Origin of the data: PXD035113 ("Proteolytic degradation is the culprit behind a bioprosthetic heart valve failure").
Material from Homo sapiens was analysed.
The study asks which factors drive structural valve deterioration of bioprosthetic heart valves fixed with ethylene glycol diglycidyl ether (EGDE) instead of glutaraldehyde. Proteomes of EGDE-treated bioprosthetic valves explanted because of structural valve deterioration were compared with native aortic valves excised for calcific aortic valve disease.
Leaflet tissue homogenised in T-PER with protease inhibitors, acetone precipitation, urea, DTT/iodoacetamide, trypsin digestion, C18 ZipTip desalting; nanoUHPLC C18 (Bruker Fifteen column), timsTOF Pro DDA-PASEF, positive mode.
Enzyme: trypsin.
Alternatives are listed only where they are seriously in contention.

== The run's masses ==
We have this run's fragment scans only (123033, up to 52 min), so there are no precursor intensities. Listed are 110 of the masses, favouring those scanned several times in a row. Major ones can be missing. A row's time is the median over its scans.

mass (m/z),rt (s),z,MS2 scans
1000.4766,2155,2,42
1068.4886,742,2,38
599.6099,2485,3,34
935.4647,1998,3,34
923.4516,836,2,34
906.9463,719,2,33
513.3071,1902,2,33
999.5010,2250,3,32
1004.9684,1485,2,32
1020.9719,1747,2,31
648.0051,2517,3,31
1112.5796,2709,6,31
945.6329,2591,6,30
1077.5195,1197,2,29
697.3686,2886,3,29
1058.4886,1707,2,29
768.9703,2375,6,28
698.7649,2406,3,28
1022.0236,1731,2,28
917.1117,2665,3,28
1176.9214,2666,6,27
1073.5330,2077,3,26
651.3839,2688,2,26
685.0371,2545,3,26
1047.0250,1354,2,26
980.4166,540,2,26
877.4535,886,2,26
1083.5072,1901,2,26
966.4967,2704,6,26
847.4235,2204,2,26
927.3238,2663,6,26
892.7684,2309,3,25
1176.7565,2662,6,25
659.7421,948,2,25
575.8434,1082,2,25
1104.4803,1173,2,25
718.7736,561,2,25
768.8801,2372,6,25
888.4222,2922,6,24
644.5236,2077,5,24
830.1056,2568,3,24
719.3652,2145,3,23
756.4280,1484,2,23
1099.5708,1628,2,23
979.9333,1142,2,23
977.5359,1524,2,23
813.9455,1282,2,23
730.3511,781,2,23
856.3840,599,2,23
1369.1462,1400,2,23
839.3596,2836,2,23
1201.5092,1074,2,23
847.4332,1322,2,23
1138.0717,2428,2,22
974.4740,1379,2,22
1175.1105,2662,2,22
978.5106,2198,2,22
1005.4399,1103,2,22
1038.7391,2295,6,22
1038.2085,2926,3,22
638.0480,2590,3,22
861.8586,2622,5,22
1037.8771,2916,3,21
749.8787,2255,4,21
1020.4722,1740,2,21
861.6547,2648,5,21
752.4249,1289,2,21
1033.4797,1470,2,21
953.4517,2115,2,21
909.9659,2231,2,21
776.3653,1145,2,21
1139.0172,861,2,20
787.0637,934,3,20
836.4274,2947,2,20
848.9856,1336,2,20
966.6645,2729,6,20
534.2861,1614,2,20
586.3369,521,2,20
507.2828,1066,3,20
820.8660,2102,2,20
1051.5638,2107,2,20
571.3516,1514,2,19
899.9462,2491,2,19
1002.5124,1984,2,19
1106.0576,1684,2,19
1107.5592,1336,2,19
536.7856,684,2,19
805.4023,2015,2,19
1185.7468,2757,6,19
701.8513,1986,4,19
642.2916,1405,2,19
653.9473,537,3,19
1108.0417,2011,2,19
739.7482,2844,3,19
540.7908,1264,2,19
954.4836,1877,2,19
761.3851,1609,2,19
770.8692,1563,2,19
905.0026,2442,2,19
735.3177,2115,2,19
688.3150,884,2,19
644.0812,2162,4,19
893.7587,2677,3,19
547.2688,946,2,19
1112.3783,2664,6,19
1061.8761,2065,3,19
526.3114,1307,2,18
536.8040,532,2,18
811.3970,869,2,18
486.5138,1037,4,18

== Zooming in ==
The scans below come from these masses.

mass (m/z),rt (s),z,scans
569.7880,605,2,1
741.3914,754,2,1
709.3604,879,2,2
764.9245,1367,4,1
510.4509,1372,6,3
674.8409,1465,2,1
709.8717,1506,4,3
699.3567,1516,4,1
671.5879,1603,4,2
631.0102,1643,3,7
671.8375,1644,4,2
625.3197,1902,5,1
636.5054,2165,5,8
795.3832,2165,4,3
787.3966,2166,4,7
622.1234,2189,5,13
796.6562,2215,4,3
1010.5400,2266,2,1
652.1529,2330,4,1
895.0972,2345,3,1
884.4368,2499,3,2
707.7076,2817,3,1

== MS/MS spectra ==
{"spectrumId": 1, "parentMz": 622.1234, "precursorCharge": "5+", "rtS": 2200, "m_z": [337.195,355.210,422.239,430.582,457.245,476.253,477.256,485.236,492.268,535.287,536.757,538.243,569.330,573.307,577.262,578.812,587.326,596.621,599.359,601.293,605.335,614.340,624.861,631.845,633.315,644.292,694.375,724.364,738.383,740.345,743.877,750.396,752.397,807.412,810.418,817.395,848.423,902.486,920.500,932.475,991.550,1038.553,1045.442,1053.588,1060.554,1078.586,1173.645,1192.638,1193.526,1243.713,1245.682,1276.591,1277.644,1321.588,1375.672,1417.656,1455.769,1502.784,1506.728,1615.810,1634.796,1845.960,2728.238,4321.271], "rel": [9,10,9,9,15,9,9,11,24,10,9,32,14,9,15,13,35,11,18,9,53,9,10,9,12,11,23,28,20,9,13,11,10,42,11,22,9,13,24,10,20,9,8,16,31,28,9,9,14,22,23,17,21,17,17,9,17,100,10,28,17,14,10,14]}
Proposed peptides:
1. KVADALT[-18.0106]NAVAHVDDMPNALSALSDLHAHK [very low]
2. KVAD[-18.0106]ALTNAVAHVDDMPNALSALSDLHAHK [very low]
Peak assignments for the first candidate: y3 355.210 | y4 492.268 | b12-NH3++ 578.812 | b12++ 587.326 | y12++ 631.845 | b14++ 694.375 | y7 807.412 | b16++ 817.395 | y8-H2O 902.486 | y8 920.500 | y9 991.550 | y10-H2O 1060.554 | y10 1078.586 | b12 1173.645 | y12-NH3 1245.682 | y14-H2O 1455.769 | b15 1502.784 | b16-H2O 1615.810

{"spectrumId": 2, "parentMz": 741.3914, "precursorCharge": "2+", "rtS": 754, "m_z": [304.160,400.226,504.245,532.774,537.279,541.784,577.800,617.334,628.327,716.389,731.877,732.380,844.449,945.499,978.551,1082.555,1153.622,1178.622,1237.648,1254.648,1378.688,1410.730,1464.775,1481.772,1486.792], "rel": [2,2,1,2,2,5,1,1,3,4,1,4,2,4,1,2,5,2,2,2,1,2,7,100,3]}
Proposed peptides:
1. AGVTAHTQVLAEER [high]
Peak assignments: y2 304.160 | b5 400.226 | y4 504.245 | y9-H2O++ 532.774 | b6 537.279 | y9++ 541.784 | y5 617.334 | y6 716.389 | precursor-H2O++ 732.380 | y7 844.449 | y8 945.499 | b10 978.551 | y9 1082.555 | b12 1178.622 | y11 1254.648 | y13 1410.730 | precursor 1481.772

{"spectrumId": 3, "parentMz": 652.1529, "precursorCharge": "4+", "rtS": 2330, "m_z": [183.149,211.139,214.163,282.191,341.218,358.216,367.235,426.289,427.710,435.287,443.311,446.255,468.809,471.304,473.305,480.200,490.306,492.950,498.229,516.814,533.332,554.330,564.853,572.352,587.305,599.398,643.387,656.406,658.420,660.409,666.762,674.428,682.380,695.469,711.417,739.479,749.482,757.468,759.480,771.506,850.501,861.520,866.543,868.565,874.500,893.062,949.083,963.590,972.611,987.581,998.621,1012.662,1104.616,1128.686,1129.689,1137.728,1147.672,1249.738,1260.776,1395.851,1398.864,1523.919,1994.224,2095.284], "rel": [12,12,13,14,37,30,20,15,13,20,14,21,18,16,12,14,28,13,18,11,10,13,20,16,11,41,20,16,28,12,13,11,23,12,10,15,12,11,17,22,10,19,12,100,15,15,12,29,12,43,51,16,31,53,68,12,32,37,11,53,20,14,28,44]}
Proposed peptides:
1. LNLVATPLFLKPGIPYPIK[+57.0215]VQVK [fairly high]
Peak assignments: b3 341.218 | y4 473.305 | y9++ 564.853 | y5 658.420 | y6 771.506 | y7 868.565 | y16++ 949.083 | y9 1128.686 | y9 isotope 1129.689 | y12 1395.851 | y13 1523.919 | y17 1994.224 | y18 2095.284

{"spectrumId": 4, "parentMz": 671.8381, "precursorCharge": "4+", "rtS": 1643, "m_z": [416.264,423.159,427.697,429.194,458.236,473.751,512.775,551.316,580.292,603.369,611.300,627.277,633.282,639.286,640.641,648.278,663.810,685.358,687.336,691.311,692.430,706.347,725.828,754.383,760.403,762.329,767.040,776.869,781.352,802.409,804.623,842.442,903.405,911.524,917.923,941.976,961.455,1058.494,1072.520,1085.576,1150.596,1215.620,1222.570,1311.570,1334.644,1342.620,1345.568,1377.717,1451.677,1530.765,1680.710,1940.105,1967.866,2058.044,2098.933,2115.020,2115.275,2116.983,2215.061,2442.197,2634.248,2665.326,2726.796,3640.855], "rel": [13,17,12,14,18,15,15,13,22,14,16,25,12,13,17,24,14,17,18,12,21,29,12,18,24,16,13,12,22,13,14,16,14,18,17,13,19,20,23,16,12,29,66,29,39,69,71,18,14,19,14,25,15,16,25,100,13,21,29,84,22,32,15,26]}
Proposed peptides:
1. EIINVGHSFHVNFEDNDN[+0.9840]RSVLK [very low]
2. EIINVGHSFHVNFEDN[+0.9840]DNRSVLK [very low]
Peak assignments for the first candidate: y8++ 473.751 | b5-H2O 551.316 | y21++++ 611.300 | y15++ 917.923 | y16++ 961.455 | y18++ 1058.494 | b11-H2O 1215.620 | y12 1451.677 | b17 1967.866 | y18-NH3 2098.933 | y19 2215.061 | y21 2442.197

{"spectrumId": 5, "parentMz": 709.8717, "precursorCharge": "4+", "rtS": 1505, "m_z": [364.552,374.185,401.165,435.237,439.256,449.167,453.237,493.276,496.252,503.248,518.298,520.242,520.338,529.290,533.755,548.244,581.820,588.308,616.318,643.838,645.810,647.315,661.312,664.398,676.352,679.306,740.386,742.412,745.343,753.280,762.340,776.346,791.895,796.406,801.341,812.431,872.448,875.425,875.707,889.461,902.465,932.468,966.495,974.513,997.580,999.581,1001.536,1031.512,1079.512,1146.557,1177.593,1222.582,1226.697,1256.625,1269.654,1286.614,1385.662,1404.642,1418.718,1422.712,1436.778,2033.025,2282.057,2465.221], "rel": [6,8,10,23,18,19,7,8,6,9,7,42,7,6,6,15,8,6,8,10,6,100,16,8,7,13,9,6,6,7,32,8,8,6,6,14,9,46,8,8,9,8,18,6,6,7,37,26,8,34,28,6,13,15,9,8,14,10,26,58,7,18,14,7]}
Proposed peptides:
1. FRKPYNVESYTPQTQGKYEFILK [low]
Peak assignments: y16++ 966.495 | y8 997.580 | y10 1226.697 | b11 1385.662

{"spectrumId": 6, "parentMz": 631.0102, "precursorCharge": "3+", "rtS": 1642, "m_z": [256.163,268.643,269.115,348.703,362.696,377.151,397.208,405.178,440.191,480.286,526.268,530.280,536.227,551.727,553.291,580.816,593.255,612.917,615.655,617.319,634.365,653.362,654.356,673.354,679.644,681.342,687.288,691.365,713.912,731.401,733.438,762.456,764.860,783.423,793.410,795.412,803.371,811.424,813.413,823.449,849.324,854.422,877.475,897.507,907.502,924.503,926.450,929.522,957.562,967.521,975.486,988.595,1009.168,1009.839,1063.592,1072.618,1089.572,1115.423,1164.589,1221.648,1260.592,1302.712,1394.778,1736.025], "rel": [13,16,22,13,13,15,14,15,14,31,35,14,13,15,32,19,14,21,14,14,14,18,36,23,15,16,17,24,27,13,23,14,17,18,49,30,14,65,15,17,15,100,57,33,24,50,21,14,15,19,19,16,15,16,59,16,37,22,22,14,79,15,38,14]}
Proposed peptides:
1. RPWNVASLIYETKGEK [fairly high]
Peak assignments: b4-H2O++ 268.643 | b6++ 362.696 | b7-H2O++ 397.208 | b5 653.362 | y6-H2O 673.354 | y6 691.365 | b7-H2O 793.410 | b7 811.424 | y7 854.422 | b8 924.503 | y8 967.521 | y11-NH3 1221.648

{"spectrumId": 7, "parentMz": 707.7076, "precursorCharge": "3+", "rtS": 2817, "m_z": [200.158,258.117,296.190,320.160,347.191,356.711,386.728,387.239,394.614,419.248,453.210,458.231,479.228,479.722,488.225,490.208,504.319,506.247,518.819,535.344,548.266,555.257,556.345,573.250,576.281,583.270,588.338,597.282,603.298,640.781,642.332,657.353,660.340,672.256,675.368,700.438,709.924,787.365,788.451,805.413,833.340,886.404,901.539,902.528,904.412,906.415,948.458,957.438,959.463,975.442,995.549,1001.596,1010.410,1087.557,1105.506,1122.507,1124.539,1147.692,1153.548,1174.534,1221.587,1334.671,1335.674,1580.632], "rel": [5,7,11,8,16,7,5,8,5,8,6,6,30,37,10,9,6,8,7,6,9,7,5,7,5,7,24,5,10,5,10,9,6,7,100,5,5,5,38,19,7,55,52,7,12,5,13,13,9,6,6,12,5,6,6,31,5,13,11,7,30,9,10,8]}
Proposed peptides:
1. NEKDMALTAFVLISLQEAK [fairly high]
Peak assignments: internal TAF 320.160 | y3 347.191 | y4-NH3 458.231 | b9-NH3++ 479.228 | y5 588.338 | y6-H2O 657.353 | b6-NH3 672.256 | y6 675.368 | y7 788.451 | b8-NH3 886.404 | y8 901.539 | b9-NH3 957.438 | y18-NH3++ 995.549 | y10 1147.692

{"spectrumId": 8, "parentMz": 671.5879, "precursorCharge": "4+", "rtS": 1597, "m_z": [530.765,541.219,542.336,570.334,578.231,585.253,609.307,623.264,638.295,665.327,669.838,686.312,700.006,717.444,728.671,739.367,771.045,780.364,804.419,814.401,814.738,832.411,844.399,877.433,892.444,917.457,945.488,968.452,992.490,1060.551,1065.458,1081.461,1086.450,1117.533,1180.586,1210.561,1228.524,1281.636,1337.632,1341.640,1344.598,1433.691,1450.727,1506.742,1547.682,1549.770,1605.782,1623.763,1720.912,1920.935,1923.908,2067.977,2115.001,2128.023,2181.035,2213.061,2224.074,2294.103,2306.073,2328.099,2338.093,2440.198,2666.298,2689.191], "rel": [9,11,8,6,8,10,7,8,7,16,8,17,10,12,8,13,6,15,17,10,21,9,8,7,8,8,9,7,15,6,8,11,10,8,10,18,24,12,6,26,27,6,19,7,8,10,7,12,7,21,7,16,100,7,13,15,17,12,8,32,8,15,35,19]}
Proposed peptides:
1. EIINVGHSFHVNFEDNDNRSVLK [fairly high]
Peak assignments: y9++ 530.765 | b12-H2O++ 665.327 | b13-NH3++ 739.367 | y21+++ 814.401 | y21+++ isotope 814.738 | y15++ 917.457 | y9 1060.551 | b10-NH3 1117.533 | y12-NH3 1433.691 | y13 1549.770 | b14-H2O 1605.782 | b14 1623.763 | y16 1920.935 | y18 2115.001 | y20 2328.099

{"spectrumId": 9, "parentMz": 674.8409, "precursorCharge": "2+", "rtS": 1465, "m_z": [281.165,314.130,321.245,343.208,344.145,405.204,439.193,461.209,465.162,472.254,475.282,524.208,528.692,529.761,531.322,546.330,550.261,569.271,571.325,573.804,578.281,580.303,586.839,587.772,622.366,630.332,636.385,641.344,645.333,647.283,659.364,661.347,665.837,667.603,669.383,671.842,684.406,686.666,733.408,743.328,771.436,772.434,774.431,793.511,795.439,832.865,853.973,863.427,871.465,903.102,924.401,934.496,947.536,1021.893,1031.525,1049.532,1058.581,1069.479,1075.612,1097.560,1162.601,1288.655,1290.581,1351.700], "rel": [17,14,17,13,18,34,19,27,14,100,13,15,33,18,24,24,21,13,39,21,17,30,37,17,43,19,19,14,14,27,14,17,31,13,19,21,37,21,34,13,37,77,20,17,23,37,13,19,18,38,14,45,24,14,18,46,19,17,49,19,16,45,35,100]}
Proposed peptides:
1. ADIDYSLVEAPR [high]
Peak assignments: y3 343.208 | internal DID 344.145 | y4 472.254 | y5 571.325 | precursor-H2O++ 665.837 | y6 684.406 | y7 771.436 | y8 934.496 | y9-H2O 1031.525 | y9 1049.532 | y10 1162.601

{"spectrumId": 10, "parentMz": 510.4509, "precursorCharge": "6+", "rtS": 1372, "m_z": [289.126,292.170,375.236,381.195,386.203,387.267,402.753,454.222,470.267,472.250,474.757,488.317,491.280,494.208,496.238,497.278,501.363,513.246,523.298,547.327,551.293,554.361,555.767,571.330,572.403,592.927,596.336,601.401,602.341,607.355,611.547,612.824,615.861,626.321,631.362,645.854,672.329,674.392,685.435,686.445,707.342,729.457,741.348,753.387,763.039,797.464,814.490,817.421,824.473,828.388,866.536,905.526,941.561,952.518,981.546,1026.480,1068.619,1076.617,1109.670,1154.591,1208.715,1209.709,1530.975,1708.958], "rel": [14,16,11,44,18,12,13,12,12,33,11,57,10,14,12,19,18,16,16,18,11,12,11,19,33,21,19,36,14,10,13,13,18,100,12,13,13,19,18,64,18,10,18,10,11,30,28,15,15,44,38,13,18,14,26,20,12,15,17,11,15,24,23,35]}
Proposed peptides:
1. VSDIRPGSDPTKPDATLVVKN[+0.9840]HQLIVTR [fairly high]
Peak assignments: y3 375.236 | y4 488.317 | y8++ 491.280 | b5 571.330 | y10-NH3++ 596.336 | y5 601.401 | y16+++ 602.341 | y6 729.457 | y7 866.536 | y8 981.546 | y10 1208.715

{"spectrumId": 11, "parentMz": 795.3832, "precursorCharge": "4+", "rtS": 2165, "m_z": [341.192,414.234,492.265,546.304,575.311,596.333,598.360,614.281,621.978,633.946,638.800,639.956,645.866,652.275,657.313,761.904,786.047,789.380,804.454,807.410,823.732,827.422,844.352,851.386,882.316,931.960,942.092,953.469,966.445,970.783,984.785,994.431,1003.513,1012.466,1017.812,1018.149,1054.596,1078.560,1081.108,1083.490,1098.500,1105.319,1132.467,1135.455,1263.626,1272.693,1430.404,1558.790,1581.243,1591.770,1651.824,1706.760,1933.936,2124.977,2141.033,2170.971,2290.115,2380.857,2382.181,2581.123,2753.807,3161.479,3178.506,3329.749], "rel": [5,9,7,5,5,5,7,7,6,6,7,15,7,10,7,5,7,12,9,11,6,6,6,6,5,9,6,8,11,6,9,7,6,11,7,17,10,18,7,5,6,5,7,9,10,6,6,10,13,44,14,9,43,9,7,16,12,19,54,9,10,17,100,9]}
Proposed peptides:
1. KVADALTNAVAHVDDM[+15.9949]PNALSALSDLHAHK + a calcium ion in place of two protons (+37.947 Da) (site open) [very low]
2. KVADALTNAVAHVDDMP[+15.9949]NALSALSDLHAHK + a calcium ion in place of two protons (+37.947 Da) (site open) [very low]
Peak assignments for the first candidate: b4 414.234 | y4 492.265 | b12++ 596.333 | b6 598.360 | b13++ 645.866 | y22+++ 789.380 | y7 807.410 | b19++ 994.431 | b11 1054.596 | y10 1078.560 | y20++ 1098.500 | b13-H2O 1272.693 | y19 2124.977 | b21-NH3 2170.971

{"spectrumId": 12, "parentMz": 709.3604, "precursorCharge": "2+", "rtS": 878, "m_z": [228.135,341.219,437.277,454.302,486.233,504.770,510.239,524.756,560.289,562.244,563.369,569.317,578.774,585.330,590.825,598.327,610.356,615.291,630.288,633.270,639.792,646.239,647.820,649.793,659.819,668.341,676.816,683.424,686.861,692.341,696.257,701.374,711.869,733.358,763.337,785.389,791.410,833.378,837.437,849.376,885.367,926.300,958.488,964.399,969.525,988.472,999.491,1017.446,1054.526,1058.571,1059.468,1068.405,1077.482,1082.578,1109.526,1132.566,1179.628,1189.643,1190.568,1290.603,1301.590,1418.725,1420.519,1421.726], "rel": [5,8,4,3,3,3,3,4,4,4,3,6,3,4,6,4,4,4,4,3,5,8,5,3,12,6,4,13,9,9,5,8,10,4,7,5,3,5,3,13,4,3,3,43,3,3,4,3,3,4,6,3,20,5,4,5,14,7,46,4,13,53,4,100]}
Proposed peptides:
1. RALEQQVEEM[+57.0215]K [very low]
2. RALEQQVE[+57.0215]EMK [very low]
3. RALEQQVEE[+57.0215]MK [very low]
Peak assignments for the first candidate: b5 598.327 | y5 692.341 | y8-H2O 1059.468 | y8 1077.482 | y9 1190.568

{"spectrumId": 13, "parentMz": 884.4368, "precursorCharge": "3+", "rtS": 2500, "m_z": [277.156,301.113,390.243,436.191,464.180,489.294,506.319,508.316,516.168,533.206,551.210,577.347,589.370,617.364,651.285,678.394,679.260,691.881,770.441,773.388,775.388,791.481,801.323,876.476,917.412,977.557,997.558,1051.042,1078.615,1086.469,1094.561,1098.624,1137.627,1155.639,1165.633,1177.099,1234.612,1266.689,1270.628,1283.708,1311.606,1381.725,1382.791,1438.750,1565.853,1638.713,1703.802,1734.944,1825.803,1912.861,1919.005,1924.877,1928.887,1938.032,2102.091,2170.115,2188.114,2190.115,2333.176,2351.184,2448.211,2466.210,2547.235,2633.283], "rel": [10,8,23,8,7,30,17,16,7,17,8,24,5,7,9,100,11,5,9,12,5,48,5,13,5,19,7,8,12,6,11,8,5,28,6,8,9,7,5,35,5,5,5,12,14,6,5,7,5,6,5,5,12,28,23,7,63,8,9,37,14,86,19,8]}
Proposed peptides:
1. NADYSYSVWKGGSASTWLTAFALR [high]
Peak assignments: b3 301.113 | b4 464.180 | b5-H2O 533.206 | b5 551.210 | y5 577.347 | y6 678.394 | y7 791.481 | y16++ 876.476 | y8 977.557 | y19++ 1051.042 | y9 1078.615 | b9 1086.469 | y20++ 1094.561 | y10 1165.633 | y15 1565.853 | y18 1938.032 | y20-H2O 2170.115 | y20 2188.114 | y21-H2O 2333.176 | y21 2351.184 | y22-H2O 2448.211 | y22 2466.210

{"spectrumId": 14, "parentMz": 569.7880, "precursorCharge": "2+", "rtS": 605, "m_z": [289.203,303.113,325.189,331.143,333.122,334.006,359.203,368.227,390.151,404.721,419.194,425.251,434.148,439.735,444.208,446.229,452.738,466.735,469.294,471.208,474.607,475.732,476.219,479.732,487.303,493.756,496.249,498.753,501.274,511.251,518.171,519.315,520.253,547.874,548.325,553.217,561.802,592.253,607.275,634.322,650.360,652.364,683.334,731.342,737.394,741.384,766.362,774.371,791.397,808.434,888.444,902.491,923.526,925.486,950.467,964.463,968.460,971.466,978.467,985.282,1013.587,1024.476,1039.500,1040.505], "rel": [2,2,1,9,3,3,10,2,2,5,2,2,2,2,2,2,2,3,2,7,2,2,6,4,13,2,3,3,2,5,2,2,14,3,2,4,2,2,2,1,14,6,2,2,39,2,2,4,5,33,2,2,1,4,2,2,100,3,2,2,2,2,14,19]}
Proposed peptides:
1. VAC[+57.0215]ASYKPSR [high]
Peak assignments: internal AC[+57.0215]A 303.113 | b3 331.143 | y3 359.203 | y7++ 404.721 | y4-H2O 469.294 | b5-H2O 471.208 | y8-H2O++ 475.732 | y8-NH3++ 476.219 | y4 487.303 | y9-H2O++ 511.251 | y9++ 520.253 | y5 650.360 | y6 737.394 | y7-NH3 791.397 | y7 808.434 | b9 964.463 | y8 968.460 | y9 1039.500

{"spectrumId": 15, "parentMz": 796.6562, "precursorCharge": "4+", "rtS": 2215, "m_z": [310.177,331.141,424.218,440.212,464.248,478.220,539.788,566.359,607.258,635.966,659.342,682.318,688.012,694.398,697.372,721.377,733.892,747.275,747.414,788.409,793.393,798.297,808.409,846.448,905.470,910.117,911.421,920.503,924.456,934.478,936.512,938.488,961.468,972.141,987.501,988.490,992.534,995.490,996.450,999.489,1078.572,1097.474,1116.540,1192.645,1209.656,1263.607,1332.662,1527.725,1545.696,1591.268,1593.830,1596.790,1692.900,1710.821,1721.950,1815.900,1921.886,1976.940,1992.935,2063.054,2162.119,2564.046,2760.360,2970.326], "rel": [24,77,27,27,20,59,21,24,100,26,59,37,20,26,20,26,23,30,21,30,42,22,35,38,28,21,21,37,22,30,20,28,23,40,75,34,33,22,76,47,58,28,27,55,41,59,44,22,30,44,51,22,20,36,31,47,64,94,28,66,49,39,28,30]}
Proposed peptides: unassigned

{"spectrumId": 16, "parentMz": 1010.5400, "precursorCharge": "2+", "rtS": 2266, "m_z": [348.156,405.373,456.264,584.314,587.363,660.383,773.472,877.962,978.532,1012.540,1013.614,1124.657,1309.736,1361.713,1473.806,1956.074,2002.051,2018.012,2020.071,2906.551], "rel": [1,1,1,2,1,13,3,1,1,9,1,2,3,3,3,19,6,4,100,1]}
Proposed peptides:
1. SLM[+15.9949]LSYNAITHLPAGIFR [fairly high]
Peak assignments: b3 348.156 | y6 660.383 | y7 773.472 | precursor-CH4SO++ 978.532 | y10 1124.657 | y12 1309.736 | precursor 2020.071

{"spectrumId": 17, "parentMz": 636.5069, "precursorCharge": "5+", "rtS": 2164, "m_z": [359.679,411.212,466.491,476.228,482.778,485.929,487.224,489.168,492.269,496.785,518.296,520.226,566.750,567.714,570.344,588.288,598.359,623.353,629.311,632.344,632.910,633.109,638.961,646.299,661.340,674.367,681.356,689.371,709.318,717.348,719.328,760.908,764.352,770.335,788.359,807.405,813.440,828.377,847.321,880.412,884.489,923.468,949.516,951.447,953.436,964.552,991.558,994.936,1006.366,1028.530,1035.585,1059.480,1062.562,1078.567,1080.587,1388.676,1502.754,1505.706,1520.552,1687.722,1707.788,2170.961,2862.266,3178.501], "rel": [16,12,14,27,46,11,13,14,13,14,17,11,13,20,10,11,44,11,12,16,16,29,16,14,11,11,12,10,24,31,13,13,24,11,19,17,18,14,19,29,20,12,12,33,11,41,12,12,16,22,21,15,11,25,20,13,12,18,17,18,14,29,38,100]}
Proposed peptides:
1. KVADALTNAVAHVDDM[+15.9949]PNALSALSDLHAHK plus a calcium ion in place of two protons (+37.947 Da), site not determined [very low]
2. KVADALTNAVAHVDDMP[+15.9949]NALSALSDLHAHK and a calcium ion in place of two protons (+37.947 Da), position not fixed by the fragments [very low]
Peak assignments for the first candidate: y4 492.269 | b6 598.359 | precursor-H2O^5 632.910 | precursor-NH3^5 633.109 | y7 807.405 | b8 813.440 | b9 884.489 | y10 1078.567 | b16-H2O 1687.722 | b21-NH3 2170.961

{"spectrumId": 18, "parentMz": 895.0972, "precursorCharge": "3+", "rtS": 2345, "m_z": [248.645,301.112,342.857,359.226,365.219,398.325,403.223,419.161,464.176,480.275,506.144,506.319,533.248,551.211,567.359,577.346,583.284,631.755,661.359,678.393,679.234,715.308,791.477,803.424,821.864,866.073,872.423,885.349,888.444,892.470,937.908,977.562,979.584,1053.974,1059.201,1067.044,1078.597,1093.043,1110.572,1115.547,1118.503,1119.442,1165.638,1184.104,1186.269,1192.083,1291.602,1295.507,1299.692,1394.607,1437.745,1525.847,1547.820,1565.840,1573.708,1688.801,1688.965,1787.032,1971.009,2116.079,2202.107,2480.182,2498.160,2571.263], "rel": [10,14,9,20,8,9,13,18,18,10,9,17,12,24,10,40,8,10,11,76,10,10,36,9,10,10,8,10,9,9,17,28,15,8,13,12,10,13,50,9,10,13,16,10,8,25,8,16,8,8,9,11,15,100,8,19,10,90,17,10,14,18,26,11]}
Compared with scan 13, this peptide measures about 31.98 Da heavier. Shared peaks include scan 13's b5, y5, y6, y7, y8, y9, y10 and y15. Shifted by that mass, divided by the ion's charge: scan 13's y16++ to 892.470, y19++ to 1067.044, y20++ to 1110.572, y22 to 2498.160.
Proposed peptides:
1. NADYSYSVW[+31.9898]KGGSASTWLTAFALR [fairly high]
Peak assignments: b3 301.112 | b4 464.176 | y8-H2O++ 480.275 | b5 551.211 | y5 577.346 | y6-NH3 661.359 | y6 678.393 | b13-H2O++ 715.308 | y7 791.477 | y16++ 892.470 | b17-H2O++ 937.908 | y8 977.562 | b19++ 1053.974 | y19++ 1067.044 | y9 1078.597 | y20++ 1110.572 | y10 1165.638 | y21++ 1192.083 | y14 1437.745 | y15-H2O 1547.820 | y15 1565.840 | y19-NH3 2116.079 | y20-H2O 2202.107 | y22-H2O 2480.182 | y22 2498.160

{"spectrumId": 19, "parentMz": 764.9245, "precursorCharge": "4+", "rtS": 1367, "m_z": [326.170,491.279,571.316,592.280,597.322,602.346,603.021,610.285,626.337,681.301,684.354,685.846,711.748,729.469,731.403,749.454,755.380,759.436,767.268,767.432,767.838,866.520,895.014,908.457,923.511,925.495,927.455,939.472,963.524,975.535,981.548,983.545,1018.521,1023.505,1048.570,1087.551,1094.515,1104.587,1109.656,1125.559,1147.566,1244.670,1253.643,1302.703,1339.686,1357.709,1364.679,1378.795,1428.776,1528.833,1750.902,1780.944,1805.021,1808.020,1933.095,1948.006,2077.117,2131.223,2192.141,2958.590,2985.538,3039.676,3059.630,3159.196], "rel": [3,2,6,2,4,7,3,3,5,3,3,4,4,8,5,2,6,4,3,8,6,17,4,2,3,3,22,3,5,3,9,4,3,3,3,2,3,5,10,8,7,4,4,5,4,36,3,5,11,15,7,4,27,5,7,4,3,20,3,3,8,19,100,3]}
Compared with scan 10, the neutral mass is about 0.99 Da lighter. Shared peaks include scan 10's b5, y6 and y7.
Proposed peptides:
1. VSDIRPGSDPTKPDATLVVKNHQLIVTR [fairly high]
Peak assignments: b5 571.316 | y6 729.469 | y7 866.520 | b18++ 925.495 | b9 927.455 | y8-NH3 963.524 | b11 1125.559 | b12 1253.643 | b17 1750.902 | b20 2077.117

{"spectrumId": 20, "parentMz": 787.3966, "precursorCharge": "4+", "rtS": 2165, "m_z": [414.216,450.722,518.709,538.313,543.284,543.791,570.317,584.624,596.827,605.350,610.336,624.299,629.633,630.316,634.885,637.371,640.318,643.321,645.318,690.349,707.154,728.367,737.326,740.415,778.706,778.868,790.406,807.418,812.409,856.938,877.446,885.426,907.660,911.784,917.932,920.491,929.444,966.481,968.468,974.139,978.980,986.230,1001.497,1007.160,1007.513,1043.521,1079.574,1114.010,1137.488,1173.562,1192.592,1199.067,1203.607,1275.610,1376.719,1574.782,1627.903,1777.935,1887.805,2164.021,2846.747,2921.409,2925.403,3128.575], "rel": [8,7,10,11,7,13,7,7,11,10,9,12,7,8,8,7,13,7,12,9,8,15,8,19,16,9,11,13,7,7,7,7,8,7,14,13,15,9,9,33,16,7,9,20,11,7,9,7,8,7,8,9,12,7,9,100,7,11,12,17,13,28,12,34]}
Proposed peptides: unidentified

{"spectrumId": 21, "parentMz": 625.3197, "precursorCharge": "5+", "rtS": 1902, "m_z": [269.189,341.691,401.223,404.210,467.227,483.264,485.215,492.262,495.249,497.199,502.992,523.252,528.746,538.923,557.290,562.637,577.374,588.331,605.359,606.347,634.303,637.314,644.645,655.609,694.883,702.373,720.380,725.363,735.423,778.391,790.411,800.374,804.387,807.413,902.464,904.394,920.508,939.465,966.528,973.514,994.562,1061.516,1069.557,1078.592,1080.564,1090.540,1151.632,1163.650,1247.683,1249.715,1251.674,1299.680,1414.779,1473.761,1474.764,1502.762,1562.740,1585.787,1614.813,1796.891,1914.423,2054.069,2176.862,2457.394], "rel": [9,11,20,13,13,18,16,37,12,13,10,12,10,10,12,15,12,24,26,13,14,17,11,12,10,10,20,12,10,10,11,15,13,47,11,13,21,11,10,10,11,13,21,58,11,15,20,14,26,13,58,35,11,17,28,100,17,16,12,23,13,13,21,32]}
Proposed peptides:
1. KVADALTNAVAHVD[-18.0106]DM[+15.9949]PNALSALSDLHAHK [very low]
2. KVADALTNAVAHVDD[-18.0106]M[+15.9949]PNALSALSDLHAHK [very low]
Peak assignments for the first candidate: b7-NH3++ 341.691 | y7++ 404.210 | y4 492.262 | y5-NH3 588.331 | y5 605.359 | b19+++ 644.645 | y6-H2O 702.373 | y6 720.380 | y7 807.413 | y8 920.508 | b10-NH3 966.528 | y9-H2O 973.514 | y20-H2O++ 1061.516 | y14 1473.761 | a15 1474.764 | b15 1502.762 | b18-CH4SO 1796.891

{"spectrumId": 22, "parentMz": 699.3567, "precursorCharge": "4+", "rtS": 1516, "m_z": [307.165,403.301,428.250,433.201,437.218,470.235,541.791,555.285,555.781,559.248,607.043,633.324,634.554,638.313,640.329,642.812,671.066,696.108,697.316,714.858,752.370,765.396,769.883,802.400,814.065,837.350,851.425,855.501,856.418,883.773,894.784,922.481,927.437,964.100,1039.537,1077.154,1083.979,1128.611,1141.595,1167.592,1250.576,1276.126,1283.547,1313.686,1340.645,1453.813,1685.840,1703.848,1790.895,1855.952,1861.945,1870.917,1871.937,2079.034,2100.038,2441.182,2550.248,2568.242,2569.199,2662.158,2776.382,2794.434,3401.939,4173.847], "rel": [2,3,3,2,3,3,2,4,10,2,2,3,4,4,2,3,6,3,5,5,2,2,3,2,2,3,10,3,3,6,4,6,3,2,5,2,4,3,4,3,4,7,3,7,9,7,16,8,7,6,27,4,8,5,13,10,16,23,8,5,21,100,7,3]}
Proposed peptides:
1. LIQFHFHWGSLDGQGSEHTVDKKK [fairly high]
Peak assignments: y3 403.301 | y7++ 428.250 | b8++ 555.285 | y22++++ 642.812 | y13++ 714.858 | b13++ 769.883 | y21+++ 814.065 | y7 855.501 | y10 1128.611 | y22-NH3++ 1276.126 | y12 1313.686 | y16 1685.840 | y17 1871.937 | y22-H2O 2550.248 | y22 2568.242

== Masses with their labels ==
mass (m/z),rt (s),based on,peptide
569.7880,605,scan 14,VAC[+57.0215]ASYKPSR
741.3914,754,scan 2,AGVTAHTQVLAEER
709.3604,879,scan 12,RALEQQVEEM[+57.0215]K (only a guess)
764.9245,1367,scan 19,VSDIRPGSDPTKPDATLVVKNHQLIVTR
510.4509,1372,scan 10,VSDIRPGSDPTKPDATLVVKN[+0.9840]HQLIVTR
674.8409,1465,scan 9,ADIDYSLVEAPR
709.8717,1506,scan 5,FRKPYNVESYTPQTQGKYEFILK (uncertain)
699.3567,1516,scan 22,LIQFHFHWGSLDGQGSEHTVDKKK
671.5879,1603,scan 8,EIINVGHSFHVNFEDNDNRSVLK
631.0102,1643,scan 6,RPWNVASLIYETKGEK
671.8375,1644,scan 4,EIINVGHSFHVNFEDNDN[+0.9840]RSVLK (only a guess)
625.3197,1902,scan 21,KVADALTNAVAHVD[-18.0106]DM[+15.9949]PNALSALSDLHAHK (only a guess)
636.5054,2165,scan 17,"KVADALTNAVAHVDDM[+15.9949]PNALSALSDLHAHK and a calcium ion in place of two protons (+37.947 Da), position not fixed by the fragments (only a guess)"
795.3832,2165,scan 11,"KVADALTNAVAHVDDM[+15.9949]PNALSALSDLHAHK, carrying a calcium ion in place of two protons (+37.947 Da) at an undetermined site (only a guess)"
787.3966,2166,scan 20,unknown
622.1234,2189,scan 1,KVADALT[-18.0106]NAVAHVDDMPNALSALSDLHAHK (only a guess)
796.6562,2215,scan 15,unknown
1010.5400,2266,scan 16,SLM[+15.9949]LSYNAITHLPAGIFR
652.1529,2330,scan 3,LNLVATPLFLKPGIPYPIK[+57.0215]VQVK
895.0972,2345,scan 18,NADYSYSVW[+31.9898]KGGSASTWLTAFALR
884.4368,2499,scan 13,NADYSYSVWKGGSASTWLTAFALR
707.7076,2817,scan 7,NEKDMALTAFVLISLQEAK